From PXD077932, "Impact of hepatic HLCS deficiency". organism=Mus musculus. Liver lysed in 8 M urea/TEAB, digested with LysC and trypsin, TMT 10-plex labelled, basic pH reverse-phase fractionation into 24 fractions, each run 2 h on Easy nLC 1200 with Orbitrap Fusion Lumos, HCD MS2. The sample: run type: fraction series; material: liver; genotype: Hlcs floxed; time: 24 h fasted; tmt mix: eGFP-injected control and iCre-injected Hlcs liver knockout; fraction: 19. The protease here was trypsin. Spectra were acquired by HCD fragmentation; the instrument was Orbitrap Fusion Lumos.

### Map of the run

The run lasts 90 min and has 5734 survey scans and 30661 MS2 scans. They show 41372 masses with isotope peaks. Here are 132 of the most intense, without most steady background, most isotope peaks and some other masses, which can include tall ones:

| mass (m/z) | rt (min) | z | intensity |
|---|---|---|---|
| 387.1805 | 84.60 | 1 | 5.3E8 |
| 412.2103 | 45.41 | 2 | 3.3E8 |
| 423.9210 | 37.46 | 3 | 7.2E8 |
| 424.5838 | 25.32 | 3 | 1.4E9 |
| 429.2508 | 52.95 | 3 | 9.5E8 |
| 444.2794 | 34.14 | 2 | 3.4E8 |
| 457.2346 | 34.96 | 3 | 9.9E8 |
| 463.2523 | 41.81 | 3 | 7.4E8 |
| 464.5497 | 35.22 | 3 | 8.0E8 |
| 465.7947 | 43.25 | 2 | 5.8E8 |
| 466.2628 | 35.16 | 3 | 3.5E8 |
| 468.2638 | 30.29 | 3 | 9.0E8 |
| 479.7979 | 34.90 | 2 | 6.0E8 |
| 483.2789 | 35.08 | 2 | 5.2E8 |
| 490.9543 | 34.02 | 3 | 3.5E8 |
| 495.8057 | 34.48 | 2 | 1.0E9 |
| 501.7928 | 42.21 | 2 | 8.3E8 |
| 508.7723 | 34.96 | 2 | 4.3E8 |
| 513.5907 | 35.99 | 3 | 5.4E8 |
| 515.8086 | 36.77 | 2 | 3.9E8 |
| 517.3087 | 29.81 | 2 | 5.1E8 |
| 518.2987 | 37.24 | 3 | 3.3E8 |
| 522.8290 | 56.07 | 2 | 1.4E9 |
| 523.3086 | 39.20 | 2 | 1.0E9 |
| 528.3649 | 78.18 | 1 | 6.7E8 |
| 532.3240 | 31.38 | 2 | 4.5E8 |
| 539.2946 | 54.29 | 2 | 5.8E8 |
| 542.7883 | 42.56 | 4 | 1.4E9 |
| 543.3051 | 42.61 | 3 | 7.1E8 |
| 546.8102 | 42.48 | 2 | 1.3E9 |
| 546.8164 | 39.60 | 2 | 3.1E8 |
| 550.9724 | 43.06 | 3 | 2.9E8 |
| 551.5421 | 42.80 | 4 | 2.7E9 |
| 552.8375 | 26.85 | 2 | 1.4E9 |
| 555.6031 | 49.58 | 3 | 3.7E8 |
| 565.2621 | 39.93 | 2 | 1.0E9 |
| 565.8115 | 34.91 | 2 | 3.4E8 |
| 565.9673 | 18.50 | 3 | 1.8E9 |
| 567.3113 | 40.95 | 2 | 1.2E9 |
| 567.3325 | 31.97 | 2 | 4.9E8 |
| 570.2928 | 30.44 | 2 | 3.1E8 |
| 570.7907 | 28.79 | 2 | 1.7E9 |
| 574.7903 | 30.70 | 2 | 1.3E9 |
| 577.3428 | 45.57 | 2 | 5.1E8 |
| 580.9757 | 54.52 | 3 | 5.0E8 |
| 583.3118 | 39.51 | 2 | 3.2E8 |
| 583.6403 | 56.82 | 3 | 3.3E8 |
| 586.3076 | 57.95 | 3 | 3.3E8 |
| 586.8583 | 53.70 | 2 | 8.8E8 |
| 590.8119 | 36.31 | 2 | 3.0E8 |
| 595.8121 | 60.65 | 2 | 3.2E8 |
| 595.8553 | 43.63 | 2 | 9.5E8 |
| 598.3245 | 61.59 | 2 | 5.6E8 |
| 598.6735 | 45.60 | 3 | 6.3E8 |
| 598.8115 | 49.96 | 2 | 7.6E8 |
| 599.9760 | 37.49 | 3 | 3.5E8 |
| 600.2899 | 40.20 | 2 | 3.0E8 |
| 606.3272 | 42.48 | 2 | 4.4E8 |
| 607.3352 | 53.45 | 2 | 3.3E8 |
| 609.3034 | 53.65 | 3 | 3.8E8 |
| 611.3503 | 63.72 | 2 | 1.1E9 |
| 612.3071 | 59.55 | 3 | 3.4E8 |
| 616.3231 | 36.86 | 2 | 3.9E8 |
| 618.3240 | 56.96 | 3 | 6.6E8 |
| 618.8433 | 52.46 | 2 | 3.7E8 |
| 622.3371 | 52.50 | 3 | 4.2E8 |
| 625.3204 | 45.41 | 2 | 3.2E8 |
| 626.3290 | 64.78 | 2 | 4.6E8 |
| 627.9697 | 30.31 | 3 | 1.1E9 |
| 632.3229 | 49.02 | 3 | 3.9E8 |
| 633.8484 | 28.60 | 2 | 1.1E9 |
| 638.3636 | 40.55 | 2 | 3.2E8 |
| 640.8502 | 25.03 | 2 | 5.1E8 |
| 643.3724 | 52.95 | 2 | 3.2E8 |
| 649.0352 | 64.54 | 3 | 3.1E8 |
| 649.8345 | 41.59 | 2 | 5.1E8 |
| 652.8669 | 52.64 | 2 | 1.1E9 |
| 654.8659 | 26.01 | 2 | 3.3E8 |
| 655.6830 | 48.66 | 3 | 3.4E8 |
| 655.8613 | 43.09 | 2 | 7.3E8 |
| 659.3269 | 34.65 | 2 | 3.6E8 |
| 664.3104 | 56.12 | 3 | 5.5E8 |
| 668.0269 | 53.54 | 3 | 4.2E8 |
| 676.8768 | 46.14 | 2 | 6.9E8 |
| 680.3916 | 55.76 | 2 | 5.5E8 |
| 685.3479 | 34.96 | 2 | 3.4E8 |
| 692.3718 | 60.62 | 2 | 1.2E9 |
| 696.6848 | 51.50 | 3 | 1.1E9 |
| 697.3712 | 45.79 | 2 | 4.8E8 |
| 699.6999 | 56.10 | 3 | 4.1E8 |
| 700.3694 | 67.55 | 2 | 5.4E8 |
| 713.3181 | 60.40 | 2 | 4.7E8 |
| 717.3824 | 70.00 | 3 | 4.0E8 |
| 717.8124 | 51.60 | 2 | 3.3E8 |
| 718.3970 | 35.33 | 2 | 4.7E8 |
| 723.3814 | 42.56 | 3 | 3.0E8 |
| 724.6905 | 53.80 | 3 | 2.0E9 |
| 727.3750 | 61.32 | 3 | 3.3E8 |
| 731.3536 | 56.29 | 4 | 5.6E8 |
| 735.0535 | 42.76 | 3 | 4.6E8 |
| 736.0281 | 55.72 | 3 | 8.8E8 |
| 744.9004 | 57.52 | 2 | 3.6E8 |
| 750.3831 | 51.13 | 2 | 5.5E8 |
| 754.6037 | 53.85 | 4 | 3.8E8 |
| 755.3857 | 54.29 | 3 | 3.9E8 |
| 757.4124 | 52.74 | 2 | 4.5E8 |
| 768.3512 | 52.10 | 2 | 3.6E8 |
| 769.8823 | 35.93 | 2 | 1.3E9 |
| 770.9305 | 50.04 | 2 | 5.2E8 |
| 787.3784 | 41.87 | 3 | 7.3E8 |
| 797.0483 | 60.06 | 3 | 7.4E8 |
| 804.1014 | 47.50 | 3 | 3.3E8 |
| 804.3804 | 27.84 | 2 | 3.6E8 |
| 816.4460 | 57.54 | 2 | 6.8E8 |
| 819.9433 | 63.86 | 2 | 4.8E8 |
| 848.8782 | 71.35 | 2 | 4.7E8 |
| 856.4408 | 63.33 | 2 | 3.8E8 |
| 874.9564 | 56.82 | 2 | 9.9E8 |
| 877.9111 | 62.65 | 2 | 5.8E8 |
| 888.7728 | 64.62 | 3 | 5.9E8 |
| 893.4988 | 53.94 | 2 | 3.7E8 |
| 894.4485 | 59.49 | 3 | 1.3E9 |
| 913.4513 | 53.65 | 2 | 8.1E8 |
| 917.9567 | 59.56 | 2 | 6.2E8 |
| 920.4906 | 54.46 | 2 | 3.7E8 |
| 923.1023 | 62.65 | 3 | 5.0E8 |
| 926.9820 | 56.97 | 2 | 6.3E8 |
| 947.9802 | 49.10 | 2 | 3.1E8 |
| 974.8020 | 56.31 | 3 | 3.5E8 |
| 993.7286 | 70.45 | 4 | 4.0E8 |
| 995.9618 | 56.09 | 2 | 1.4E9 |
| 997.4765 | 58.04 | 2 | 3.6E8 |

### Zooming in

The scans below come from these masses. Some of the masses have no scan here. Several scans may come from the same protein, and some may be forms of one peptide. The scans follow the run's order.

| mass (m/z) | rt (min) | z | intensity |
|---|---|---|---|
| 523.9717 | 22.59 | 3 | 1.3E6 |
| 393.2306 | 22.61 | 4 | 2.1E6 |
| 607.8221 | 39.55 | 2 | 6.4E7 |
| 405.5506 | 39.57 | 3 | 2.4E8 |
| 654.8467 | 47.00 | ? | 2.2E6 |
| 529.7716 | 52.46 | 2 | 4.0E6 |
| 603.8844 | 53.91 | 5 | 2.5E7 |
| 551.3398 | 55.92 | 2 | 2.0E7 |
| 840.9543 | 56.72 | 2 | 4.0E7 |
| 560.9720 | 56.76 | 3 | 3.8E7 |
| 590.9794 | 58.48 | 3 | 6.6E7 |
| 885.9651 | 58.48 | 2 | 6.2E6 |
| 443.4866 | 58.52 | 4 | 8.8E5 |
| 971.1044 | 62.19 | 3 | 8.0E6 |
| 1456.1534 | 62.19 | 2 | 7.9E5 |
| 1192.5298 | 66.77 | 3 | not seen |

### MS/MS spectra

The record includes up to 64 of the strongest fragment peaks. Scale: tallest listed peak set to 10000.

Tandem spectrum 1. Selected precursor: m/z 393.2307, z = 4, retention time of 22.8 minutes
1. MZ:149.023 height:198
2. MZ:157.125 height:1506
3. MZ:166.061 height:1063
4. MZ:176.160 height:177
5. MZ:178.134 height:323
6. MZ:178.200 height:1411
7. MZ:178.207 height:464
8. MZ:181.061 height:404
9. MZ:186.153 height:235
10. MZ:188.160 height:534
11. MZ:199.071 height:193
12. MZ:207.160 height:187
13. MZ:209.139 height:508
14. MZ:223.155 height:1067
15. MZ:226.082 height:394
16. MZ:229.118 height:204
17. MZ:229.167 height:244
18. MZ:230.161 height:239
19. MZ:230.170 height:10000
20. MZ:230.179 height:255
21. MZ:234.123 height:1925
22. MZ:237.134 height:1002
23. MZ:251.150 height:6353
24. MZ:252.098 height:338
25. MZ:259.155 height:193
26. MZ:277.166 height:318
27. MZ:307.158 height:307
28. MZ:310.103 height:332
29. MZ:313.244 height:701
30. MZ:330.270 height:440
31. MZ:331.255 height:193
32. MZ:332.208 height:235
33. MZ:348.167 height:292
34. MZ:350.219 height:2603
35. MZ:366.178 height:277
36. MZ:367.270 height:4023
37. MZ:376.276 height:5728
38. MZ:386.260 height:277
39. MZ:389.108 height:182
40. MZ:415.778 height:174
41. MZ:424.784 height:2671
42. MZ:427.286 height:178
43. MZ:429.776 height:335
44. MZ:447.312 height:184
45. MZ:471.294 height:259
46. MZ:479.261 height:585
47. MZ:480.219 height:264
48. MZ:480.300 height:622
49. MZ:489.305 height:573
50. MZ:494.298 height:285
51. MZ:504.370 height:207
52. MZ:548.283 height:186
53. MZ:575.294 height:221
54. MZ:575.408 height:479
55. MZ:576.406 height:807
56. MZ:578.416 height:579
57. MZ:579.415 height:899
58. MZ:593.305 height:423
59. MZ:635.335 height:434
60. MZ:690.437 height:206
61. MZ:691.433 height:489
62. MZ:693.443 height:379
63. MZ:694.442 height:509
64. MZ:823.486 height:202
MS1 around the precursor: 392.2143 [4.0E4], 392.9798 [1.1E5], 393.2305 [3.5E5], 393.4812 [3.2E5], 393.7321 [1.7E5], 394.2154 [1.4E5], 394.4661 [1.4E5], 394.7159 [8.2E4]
Match: LHVENEDK[TMT6plex]K[TMT6plex] (confidence 99%)
Fragment matches: y1 376.28, y2++ 367.27, y3++ 424.78, y4++ 489.31, b2 251.15, b3 350.22, b4 479.26, b5 593.31, y3-H2O++ 415.78, y4-H2O++ 480.30, b3-H2O 332.21, b5-H2O 575.29, a2 223.16, int(HV-CO) 209.14, int(VE) 229.12, int(HV) 237.13, int(HVE-H2O) 348.17, int(HVE) 366.18, int(HVEN) 480.22, whole tag 230.17

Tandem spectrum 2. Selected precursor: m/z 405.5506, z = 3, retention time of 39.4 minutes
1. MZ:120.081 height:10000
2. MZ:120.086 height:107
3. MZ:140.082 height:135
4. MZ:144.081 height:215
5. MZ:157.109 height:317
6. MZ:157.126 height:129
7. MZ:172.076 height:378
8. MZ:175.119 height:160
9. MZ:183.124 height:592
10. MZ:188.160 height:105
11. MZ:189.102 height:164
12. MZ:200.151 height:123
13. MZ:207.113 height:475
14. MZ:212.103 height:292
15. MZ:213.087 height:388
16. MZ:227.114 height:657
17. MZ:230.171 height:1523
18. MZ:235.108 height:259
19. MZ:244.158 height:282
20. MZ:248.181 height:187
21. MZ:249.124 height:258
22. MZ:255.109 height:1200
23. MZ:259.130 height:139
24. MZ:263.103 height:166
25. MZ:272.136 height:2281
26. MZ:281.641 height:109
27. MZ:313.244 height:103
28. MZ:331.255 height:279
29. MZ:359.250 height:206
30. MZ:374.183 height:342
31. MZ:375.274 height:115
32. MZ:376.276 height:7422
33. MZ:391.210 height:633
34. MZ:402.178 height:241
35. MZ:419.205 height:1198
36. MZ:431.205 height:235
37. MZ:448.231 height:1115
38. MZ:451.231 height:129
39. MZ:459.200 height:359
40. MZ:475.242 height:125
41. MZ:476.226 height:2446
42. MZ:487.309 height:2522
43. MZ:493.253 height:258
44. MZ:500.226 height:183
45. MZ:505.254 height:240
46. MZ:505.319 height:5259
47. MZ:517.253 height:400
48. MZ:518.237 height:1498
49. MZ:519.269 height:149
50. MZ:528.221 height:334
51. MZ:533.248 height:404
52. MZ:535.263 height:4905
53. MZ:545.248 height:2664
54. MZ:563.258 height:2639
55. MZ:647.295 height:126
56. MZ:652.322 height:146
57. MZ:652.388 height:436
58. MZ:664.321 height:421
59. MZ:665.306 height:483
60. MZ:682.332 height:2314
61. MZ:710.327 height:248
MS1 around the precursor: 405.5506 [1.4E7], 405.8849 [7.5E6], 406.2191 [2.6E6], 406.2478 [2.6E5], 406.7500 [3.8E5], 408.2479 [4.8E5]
Match: RDFGSFEK[TMT6plex] (confidence 99%)
Fragment matches: y1 376.28, y2 505.32, y3 652.39, b2 272.14, b3 419.21, b4 476.23, b5 563.26, b6 710.33, y1-NH3 359.25, y2-H2O 487.31, y2-H2O++ 244.16, b2-NH3 255.11, b3-NH3 402.18, b4-NH3 459.20, b5-H2O 545.25, a3 391.21, a4 448.23, a5 535.26, a6 682.33, int(SF-CO) 207.11, int(SF) 235.11, int(DF) 263.10, immonium F 120.08, whole tag 230.17

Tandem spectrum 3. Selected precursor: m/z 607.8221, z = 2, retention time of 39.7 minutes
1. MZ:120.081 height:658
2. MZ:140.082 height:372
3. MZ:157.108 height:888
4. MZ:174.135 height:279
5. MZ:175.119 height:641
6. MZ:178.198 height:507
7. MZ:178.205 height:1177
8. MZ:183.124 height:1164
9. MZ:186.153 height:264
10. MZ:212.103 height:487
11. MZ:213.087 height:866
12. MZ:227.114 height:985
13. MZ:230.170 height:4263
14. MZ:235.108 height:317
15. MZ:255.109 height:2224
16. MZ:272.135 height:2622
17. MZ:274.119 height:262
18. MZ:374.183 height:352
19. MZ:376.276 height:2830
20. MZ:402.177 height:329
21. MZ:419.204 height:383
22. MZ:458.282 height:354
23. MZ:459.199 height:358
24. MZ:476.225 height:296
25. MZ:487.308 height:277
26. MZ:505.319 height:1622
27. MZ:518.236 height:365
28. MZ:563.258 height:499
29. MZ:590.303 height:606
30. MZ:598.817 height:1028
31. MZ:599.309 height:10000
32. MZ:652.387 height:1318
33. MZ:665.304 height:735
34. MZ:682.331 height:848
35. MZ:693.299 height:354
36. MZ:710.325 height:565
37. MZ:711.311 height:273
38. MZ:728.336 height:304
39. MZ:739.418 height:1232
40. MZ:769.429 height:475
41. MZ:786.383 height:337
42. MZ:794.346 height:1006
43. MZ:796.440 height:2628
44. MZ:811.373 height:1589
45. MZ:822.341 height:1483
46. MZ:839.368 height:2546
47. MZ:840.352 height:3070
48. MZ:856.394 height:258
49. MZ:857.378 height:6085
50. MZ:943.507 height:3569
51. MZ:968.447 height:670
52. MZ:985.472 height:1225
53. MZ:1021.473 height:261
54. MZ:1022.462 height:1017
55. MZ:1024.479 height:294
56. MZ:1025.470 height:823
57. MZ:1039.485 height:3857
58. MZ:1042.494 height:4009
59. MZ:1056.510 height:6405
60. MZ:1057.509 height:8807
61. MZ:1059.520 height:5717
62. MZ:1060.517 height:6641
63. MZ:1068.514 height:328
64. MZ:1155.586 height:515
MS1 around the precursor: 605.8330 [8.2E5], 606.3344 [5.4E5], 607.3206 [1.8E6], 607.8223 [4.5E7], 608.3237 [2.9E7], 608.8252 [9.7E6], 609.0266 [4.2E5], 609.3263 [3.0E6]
The same neutral mass as scan 2, at another charge and at about the same time. Shared peaks include that scan's b2, b3, b4, b5, b6, y1, y2 and y3.
Match: RDFGSFEK[TMT6plex] (confidence 99%)
Fragment matches: y1 376.28, y2 505.32, y3 652.39, y4 739.42, y5 796.44, y6 943.51, b2 272.14, b3 419.20, b4 476.23, b5 563.26, b6 710.33, b7 839.37, y2-H2O 487.31, b2-NH3 255.11, b3-NH3 402.18, b4-NH3 459.20, b6-NH3 693.30, b7-NH3 822.34, a6 682.33, a7 811.37, parent-H2O++ 598.82, parent-NH3++ 599.31, immonium F 120.08, whole tag 230.17

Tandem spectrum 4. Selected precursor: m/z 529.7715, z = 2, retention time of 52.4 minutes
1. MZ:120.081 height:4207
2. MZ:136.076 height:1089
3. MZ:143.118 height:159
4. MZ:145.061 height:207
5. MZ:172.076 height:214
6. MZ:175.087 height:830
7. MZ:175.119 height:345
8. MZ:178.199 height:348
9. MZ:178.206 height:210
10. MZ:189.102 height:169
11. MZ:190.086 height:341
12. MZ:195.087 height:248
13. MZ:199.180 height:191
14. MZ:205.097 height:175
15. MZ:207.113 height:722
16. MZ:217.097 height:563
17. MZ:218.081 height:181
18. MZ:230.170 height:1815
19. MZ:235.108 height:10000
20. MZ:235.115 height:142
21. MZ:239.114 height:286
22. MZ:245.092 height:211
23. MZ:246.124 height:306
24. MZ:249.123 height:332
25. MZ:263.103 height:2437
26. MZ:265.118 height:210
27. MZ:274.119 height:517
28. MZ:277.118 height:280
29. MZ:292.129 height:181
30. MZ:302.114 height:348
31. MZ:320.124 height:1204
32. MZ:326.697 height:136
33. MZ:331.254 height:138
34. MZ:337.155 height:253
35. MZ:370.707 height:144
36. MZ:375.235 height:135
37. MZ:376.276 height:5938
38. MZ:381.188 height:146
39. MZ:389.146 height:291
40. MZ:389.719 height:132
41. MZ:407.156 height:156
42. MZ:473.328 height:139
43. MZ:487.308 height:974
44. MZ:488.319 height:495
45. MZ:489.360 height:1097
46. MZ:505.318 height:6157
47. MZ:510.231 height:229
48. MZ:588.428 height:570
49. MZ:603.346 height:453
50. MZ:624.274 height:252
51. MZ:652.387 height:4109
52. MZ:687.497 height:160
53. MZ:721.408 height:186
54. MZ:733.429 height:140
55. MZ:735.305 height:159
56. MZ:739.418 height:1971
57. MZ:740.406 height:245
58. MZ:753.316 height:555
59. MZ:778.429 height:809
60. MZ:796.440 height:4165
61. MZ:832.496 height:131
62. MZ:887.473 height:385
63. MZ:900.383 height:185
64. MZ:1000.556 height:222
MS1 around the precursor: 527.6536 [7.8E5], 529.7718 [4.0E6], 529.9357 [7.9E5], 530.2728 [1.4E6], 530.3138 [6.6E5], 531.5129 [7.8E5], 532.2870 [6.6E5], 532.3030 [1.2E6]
Against scan 3, the neutral mass is about 156.10 Da lighter. Shared peaks include scan 3's y1, y2, y3, y4 and y5. Shifted by that mass: that scan's b3 to 263.10 (b2 here), b4 to 320.12 (b3 here), b5 to 407.16 (b4 here).
Match: DFGSFEK[TMT6plex] (confidence 98%)
Fragment matches: y1 376.28, y2 505.32, y3 652.39, y4 739.42, y5 796.44, b2 263.10, b3 320.12, b4 407.16, y2-H2O 487.31, y4-H2O 721.41, y5-H2O 778.43, y5-H2O++ 389.72, b2-H2O 245.09, b3-H2O 302.11, b4-H2O 389.15, a2 235.11, a3 292.13, int(GS) 145.06, int(FG) 205.10, int(FE-CO) 249.12, int(FE) 277.12, immonium F 120.08, whole tag 230.17

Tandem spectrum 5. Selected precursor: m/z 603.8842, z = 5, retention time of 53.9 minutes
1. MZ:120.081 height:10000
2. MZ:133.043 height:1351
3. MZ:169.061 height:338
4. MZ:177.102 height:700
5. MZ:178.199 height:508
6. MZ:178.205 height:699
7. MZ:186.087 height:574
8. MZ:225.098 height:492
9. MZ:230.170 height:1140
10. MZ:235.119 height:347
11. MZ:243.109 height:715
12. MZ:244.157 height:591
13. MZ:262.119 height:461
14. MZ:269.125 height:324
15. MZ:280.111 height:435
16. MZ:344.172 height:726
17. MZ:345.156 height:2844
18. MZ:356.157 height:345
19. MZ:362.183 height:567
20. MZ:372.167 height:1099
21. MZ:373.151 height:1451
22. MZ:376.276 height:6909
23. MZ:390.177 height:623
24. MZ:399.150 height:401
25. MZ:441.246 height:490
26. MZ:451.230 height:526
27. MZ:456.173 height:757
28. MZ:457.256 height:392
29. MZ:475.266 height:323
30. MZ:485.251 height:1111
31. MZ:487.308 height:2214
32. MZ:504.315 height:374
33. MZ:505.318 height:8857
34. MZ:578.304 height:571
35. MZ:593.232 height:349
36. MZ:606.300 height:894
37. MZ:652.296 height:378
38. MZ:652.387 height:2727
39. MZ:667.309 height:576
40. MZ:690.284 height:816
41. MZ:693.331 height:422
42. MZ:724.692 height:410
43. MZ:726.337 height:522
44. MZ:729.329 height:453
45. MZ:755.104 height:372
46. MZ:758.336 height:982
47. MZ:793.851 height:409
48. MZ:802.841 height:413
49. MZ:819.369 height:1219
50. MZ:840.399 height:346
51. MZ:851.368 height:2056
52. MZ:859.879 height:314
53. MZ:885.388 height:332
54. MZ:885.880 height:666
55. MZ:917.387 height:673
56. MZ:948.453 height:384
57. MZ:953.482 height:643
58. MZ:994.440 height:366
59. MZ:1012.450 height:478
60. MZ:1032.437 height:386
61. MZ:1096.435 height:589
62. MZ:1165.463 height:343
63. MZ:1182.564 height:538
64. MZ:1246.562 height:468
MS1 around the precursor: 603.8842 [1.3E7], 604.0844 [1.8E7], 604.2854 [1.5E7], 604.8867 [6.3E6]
Match: QGGFLPGGGSLHSAM[Oxidation]TPHGPDADC[Carbamidomethyl]FEK[TMT6plex] (confidence 55%)
Fragment matches: y1 376.28, y2 505.32, y3 652.39, b2 186.09, b3 243.11, b4 390.18, y2-H2O 487.31, y2-H2O++ 244.16, b2-NH3 169.06, b3-H2O 225.10, b4-H2O 372.17, b4-NH3 373.15, b5-H2O 485.25, b10-H2O 840.40, b11-H2O 953.48, a4 362.18, int(PH) 235.12, int(GGF) 262.12, int(PGGG) 269.13, int(PGGGS) 356.16, int(PDAD) 399.15, immonium F 120.08, immonium C(cam) 133.04, whole tag 230.17

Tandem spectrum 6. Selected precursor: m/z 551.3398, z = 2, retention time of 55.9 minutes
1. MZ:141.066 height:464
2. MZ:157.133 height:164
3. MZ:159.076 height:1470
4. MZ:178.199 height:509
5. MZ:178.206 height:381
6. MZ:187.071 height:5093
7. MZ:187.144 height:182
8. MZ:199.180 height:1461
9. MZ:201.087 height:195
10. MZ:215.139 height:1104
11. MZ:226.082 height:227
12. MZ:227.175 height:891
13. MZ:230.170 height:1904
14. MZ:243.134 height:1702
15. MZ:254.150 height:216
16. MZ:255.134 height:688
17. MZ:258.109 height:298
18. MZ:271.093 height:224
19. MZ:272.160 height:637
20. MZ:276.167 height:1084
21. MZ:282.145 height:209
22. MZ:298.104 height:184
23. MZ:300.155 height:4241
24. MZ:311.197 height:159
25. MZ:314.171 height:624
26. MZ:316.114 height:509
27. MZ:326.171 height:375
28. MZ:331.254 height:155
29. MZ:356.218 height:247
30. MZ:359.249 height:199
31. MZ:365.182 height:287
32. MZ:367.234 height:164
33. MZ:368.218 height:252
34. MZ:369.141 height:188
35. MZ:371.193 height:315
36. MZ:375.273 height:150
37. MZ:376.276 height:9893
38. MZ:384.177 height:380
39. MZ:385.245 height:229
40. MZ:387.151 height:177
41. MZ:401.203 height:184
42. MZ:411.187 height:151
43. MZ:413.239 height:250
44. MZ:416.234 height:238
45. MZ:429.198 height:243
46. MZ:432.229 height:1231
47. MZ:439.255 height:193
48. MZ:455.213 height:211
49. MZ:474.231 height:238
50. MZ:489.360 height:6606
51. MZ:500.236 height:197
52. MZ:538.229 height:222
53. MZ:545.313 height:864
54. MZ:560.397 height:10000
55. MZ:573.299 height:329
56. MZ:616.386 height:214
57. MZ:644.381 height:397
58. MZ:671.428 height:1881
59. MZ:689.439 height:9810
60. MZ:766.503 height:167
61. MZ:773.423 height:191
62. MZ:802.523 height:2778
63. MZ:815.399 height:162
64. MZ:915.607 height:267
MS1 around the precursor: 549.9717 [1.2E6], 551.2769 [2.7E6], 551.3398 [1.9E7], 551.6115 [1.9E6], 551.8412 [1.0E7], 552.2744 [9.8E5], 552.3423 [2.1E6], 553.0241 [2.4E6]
Match: GELLEAIK[TMT6plex] (confidence 99%)
Fragment matches: y1 376.28, y2 489.36, y3 560.40, y4 689.44, y5 802.52, y6 915.61, b2 187.07, b3 300.16, b4 413.24, y1-NH3 359.25, y4-H2O 671.43, b3-H2O 282.15, a2 159.08, a3 272.16, a4 385.25, int(LL-CO) 199.18, int(EA) 201.09, int(EL-CO) 215.14, int(LL) 227.18, int(EL) 243.13, int(LEA) 314.17, int(ELL) 356.22, whole tag 230.17

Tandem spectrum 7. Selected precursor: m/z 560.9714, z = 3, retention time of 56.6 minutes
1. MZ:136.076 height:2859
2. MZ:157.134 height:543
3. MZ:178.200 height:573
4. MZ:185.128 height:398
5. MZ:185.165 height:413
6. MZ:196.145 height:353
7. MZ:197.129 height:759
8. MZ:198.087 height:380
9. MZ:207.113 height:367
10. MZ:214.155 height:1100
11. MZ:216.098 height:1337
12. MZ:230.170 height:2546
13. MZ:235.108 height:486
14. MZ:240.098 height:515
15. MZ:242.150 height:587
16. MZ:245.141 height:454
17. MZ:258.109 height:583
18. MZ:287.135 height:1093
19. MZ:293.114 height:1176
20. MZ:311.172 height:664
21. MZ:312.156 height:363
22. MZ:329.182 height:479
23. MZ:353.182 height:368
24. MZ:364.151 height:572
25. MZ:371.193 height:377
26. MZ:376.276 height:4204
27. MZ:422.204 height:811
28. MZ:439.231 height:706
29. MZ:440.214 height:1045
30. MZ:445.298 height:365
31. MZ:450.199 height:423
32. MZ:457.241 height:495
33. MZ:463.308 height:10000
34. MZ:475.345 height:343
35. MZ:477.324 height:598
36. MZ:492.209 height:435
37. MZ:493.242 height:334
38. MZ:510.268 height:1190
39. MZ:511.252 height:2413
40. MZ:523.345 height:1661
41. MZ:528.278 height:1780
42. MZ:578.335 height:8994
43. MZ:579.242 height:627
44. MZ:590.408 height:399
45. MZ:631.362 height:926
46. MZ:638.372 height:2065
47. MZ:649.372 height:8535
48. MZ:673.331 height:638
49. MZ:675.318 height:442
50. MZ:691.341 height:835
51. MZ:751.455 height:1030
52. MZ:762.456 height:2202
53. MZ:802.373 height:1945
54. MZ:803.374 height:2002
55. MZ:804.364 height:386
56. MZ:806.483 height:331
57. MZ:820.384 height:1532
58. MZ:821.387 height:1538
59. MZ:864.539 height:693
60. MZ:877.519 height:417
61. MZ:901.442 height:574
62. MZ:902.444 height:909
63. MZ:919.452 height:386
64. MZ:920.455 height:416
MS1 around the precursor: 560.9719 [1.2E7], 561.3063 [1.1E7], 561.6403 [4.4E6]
Match: QISQAYEVLADSK[TMT6plex] (confidence 99%)
Fragment matches: y1 376.28, y2 463.31, y3 578.34, y4 649.37, y5 762.46, b2 242.15, b3 329.18, b4 457.24, b5 528.28, b6 691.34, b7 820.38, b8 919.45, y2-H2O 445.30, y4-H2O 631.36, b3-H2O 311.17, b3-NH3 312.16, b4-H2O 439.23, b4-NH3 440.21, b5-H2O 510.27, b5-NH3 511.25, b6-H2O 673.33, b7-H2O 802.37, b8-H2O 901.44, a2 214.16, int(LA-CO) 157.13, int(LA) 185.13, int(SQ-H2O) 198.09, int(AY-CO) 207.11, int(SQ) 216.10, int(AY) 235.11, int(SQA) 287.14, int(YE) 293.11, int(AYE) 364.15, int(SQAY) 450.20, int(QAYE) 492.21, immonium Y 136.08, whole tag 230.17, b7-H2O M+1 803.37, b7 M+1 821.39, b8 M+1 920.46

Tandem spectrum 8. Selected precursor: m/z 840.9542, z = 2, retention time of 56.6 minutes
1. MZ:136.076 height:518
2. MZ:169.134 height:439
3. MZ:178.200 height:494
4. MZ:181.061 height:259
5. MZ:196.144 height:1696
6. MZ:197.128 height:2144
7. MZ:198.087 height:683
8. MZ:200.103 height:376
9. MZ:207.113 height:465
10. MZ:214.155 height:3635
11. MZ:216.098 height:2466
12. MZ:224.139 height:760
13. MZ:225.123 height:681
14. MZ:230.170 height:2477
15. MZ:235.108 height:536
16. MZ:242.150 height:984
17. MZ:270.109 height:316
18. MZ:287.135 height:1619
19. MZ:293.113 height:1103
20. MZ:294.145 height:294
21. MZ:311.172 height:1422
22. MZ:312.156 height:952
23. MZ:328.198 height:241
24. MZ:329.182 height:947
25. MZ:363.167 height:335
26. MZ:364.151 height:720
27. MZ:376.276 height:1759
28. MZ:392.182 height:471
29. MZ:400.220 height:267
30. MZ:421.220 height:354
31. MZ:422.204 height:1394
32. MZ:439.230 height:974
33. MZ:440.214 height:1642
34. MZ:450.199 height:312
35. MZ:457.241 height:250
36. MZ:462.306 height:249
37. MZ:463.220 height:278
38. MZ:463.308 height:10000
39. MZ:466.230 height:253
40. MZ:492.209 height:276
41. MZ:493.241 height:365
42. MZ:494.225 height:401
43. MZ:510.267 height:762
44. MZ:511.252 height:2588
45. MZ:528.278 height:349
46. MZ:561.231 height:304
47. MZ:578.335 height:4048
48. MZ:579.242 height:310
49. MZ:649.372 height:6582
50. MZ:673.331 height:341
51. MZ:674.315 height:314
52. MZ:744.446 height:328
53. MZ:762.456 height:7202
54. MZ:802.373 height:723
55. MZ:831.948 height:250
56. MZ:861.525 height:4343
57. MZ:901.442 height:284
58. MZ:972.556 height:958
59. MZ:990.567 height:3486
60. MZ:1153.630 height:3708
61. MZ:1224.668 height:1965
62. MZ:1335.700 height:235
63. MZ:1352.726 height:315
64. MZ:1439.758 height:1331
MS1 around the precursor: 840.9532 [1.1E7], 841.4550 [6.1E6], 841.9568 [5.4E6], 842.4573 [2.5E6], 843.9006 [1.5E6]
Same neutral mass as scan 7, in a different charge state and at about the same time. Shared peaks include scan 7's b3, b4, b5, y1, y2, y3, y4 and y5.
Match: QISQAYEVLADSK[TMT6plex] (confidence 99%)
Fragment matches: y1 376.28, y2 463.31, y3 578.34, y4 649.37, y5 762.46, y6 861.53, y7 990.57, y8 1153.63, y9 1224.67, y10 1352.73, y11 1439.76, b2 242.15, b3 329.18, b4 457.24, b5 528.28, y5-H2O 744.45, y7-H2O 972.56, y10-NH3 1335.70, b2-H2O 224.14, b2-NH3 225.12, b3-H2O 311.17, b3-NH3 312.16, b4-H2O 439.23, b4-NH3 440.21, b5-H2O 510.27, b5-NH3 511.25, b6-H2O 673.33, b6-NH3 674.32, b7-H2O 802.37, b8-H2O 901.44, a2 214.16, parent-H2O++ 831.95, int(SQ-H2O) 198.09, int(QA) 200.10, int(AY-CO) 207.11, int(SQ) 216.10, int(AY) 235.11, int(SQA) 287.14, int(YE) 293.11, int(QAY) 363.17, int(AYE) 364.15, int(YEV) 392.18, int(ISQA) 400.22, int(SQAY) 450.20, int(AYEV) 463.22, int(QAYE) 492.21, immonium Y 136.08, whole tag 230.17

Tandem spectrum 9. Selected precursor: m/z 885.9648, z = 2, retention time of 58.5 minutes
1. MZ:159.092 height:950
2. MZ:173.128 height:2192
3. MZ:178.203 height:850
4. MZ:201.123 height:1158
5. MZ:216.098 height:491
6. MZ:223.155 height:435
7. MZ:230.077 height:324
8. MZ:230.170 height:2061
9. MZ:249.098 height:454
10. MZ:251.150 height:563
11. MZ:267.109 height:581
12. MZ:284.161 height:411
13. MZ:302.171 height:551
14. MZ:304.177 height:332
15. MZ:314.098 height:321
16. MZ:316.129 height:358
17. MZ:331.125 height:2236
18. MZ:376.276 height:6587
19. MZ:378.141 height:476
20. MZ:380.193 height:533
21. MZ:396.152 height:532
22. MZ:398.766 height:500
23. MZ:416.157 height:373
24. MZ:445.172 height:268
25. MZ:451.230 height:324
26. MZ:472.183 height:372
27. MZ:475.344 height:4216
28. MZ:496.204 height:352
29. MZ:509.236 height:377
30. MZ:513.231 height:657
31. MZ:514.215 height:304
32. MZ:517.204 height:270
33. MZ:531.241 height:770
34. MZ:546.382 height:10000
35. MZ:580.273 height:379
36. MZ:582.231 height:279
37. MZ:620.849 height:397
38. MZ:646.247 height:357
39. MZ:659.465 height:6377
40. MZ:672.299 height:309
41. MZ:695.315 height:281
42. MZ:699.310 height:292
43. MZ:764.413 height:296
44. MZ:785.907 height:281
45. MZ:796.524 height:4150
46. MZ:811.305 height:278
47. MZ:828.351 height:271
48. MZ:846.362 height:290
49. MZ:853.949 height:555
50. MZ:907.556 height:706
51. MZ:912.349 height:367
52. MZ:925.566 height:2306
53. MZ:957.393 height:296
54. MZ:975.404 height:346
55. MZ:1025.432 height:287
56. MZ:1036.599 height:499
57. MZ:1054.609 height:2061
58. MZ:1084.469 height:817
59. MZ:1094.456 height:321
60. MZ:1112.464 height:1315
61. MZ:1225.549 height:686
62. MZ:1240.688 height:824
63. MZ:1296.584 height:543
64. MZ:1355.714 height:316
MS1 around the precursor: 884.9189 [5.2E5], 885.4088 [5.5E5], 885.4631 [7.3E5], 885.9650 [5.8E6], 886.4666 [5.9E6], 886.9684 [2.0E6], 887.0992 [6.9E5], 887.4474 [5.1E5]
Match: SLTNDWEEHLAVK[TMT6plex] (confidence 99%)
Fragment matches: y1 376.28, y2 475.34, y3 546.38, y4 659.47, y5 796.52, y6 925.57, y7 1054.61, y8 1240.69, y8++ 620.85, y9 1355.71, y11++ 785.91, b2 201.12, b3 302.17, b5 531.24, b7 846.36, b8 975.40, b9 1112.46, b10 1225.55, b11 1296.58, y6-H2O 907.56, y7-H2O 1036.60, b3-H2O 284.16, b5-H2O 513.23, b5-NH3 514.22, b6-H2O 699.31, b7-H2O 828.35, b8-H2O 957.39, b9-H2O 1094.46, a2 173.13, a9 1084.47, int(TN) 216.10, int(HL-CO) 223.16, int(ND) 230.08, int(EH-H2O) 249.10, int(HL) 251.15, int(EH) 267.11, int(WE) 316.13, int(TND) 331.13, int(EEH-H2O) 378.14, int(EHL) 380.19, int(EEH) 396.15, int(NDW) 416.16, int(WEE) 445.17, int(EHLA) 451.23, int(EEHL) 509.24, int(TNDW) 517.20, int(WEEH) 582.23, immonium W 159.09, whole tag 230.17

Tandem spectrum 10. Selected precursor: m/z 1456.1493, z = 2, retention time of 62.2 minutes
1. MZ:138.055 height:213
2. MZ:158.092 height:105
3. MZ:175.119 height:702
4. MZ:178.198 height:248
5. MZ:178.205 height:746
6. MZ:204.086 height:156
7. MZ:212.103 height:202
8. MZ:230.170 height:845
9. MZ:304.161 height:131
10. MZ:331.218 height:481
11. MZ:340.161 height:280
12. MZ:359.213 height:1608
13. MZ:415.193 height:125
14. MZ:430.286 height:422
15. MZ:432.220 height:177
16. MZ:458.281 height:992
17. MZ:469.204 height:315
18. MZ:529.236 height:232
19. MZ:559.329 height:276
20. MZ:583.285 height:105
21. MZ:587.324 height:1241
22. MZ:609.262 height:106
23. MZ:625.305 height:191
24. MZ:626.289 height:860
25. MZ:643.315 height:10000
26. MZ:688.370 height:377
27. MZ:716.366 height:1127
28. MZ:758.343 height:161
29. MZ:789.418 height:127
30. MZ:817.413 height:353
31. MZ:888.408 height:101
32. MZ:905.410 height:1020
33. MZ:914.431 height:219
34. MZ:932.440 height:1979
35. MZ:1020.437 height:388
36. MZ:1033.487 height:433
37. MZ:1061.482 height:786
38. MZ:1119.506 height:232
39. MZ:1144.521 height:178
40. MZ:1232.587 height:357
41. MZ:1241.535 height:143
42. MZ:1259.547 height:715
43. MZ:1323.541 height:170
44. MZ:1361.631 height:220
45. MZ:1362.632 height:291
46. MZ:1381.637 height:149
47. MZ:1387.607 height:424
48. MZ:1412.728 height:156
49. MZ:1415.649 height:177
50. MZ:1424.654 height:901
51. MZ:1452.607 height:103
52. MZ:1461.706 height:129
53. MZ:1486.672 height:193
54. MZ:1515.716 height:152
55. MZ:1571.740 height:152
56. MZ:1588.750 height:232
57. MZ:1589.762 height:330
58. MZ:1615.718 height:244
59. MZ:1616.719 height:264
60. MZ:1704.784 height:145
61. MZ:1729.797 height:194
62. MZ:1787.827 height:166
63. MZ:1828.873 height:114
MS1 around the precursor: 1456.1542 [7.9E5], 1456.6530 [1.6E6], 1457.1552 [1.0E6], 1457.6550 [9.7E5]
Match: [TMT6plex]-EVEETDEM[Oxidation]DQVELVDFDPNQER (confidence 99%)
Fragment matches: y1 175.12, y2 304.16, y3 432.22, y5 643.32, y6 758.34, y7 905.41, y8 1020.44, y9 1119.51, y10 1232.59, y11 1361.63, y13 1588.75, b1 359.21, b2 458.28, b3 587.32, b4 716.37, b5 817.41, b6 932.44, b7 1061.48, b9 1323.54, y1-NH3 158.09, y3-NH3 415.19, y4-NH3 529.24, y5-H2O 625.31, y5-NH3 626.29, y13-NH3 1571.74, b6-H2O 914.43, b8-CH4SO 1144.52, b9-CH4SO 1259.55, b10-CH4SO 1387.61, b11-CH4SO 1486.67, b12-CH4SO 1615.72, a1 331.22, a2 430.29, a3 559.33, a4 688.37, a5 789.42, a7 1033.49, int(PN) 212.10, int(PNQ) 340.16, int(PNQE) 469.20, whole tag 230.17, y11 M+1 1362.63, y13 M+1 1589.76, b12-CH4SO M+1 1616.72

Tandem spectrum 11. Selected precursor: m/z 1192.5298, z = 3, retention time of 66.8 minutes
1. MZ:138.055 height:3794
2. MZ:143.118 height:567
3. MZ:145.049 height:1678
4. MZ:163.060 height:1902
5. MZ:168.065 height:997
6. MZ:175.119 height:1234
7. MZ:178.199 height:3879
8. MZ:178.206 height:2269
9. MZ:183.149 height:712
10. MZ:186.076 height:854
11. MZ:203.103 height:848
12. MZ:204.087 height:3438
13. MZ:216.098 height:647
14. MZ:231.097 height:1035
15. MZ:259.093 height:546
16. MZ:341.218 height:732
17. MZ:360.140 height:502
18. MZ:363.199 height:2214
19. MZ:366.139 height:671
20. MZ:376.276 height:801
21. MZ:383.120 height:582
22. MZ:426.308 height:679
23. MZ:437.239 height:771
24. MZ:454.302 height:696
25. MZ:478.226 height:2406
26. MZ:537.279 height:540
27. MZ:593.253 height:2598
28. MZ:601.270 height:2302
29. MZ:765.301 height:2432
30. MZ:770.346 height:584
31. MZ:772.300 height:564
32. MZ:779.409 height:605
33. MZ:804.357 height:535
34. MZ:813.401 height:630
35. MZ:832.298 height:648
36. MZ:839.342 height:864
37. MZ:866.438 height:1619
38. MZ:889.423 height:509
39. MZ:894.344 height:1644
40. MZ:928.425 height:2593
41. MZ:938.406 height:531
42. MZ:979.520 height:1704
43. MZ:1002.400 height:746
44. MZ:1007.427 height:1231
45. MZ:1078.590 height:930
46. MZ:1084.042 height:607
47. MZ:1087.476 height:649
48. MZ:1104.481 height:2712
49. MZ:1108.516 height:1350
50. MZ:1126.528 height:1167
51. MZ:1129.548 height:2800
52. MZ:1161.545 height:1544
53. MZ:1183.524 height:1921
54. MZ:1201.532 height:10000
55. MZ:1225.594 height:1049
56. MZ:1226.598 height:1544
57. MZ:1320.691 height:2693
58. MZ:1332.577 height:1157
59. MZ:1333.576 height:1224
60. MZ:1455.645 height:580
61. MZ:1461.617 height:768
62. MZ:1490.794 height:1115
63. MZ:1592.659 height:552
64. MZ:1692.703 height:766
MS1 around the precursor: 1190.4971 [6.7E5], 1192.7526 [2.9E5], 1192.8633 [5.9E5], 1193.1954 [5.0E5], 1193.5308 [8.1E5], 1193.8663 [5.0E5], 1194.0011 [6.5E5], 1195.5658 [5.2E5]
Match: LGLGIDEDDPTVDDTSAAVTEEMPPLEGDDDTSR (confidence 99%)
Fragment matches: y1 175.12, y3 363.20, y4 478.23, y5 593.25, y7 765.30, y8 894.34, y9 1007.43, y10 1104.48, y11 1201.53, y11++ 601.27, y12 1332.58, y13 1461.62, b4 341.22, b5 454.30, b8 813.40, b9 928.43, b11 1126.53, b12 1225.59, b14 1455.65, y11-H2O 1183.52, b11-H2O 1108.52, a2 143.12, a5 426.31, int(TE-CO) 203.10, int(TE) 231.10, int(EE) 259.09, int(TEE) 360.14, int(PPLE) 437.24, b12 M+1 1226.60, y12 M+1 1333.58

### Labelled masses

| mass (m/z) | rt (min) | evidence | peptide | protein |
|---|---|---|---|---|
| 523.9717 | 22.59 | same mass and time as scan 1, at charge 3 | LHVENEDK[TMT6plex]K[TMT6plex] | Arcn1 |
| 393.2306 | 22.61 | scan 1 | LHVENEDK[TMT6plex]K[TMT6plex] | Arcn1 |
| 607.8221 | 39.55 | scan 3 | RDFGSFEK[TMT6plex] | Sod2 |
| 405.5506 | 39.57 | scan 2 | RDFGSFEK[TMT6plex] | Sod2 |
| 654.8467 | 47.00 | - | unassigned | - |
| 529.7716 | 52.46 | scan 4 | DFGSFEK[TMT6plex] | Sod2 |
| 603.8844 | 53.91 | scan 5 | QGGFLPGGGSLHSAM[Oxidation]TPHGPDADC[Carbamidomethyl]FEK[TMT6plex] (uncertain) | Hgd, if the peptide is right |
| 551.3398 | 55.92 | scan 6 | GELLEAIK[TMT6plex] | Sod2 |
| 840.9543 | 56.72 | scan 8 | QISQAYEVLADSK[TMT6plex] | Dnaja1 |
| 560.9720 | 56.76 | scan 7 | QISQAYEVLADSK[TMT6plex] | Dnaja1 |
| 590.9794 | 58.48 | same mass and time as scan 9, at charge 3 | SLTNDWEEHLAVK[TMT6plex] | Hsp90aa1 |
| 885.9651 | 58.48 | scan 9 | SLTNDWEEHLAVK[TMT6plex] | Hsp90aa1 |
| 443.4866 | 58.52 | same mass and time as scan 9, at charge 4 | SLTNDWEEHLAVK[TMT6plex] | Hsp90aa1 |
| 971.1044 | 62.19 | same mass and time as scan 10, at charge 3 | [TMT6plex]-EVEETDEM[Oxidation]DQVELVDFDPNQER | Dnaja1 |
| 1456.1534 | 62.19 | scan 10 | [TMT6plex]-EVEETDEM[Oxidation]DQVELVDFDPNQER | Dnaja1 |
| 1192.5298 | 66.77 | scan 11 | LGLGIDEDDPTVDDTSAAVTEEMPPLEGDDDTSR | Hsp90aa1 |

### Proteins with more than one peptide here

- Scans 2, 3, 4 and 6: 3 peptides of Superoxide dismutase [Mn], mitochondrial (Sod2, P09671). These scans cover residues 115-130 of its 222 residues.
- Scans 7, 8 and 10: 2 peptides of DnaJ homolog subfamily A member 1 (Dnaja1, P63037). These scans cover residues 47-59 and 351-372 of its 397 residues.
- Scans 9 and 11: 2 peptides of Heat shock protein HSP 90-alpha (Hsp90aa1, P07901). These scans cover residues 316-328 and 695-728 of its 733 residues.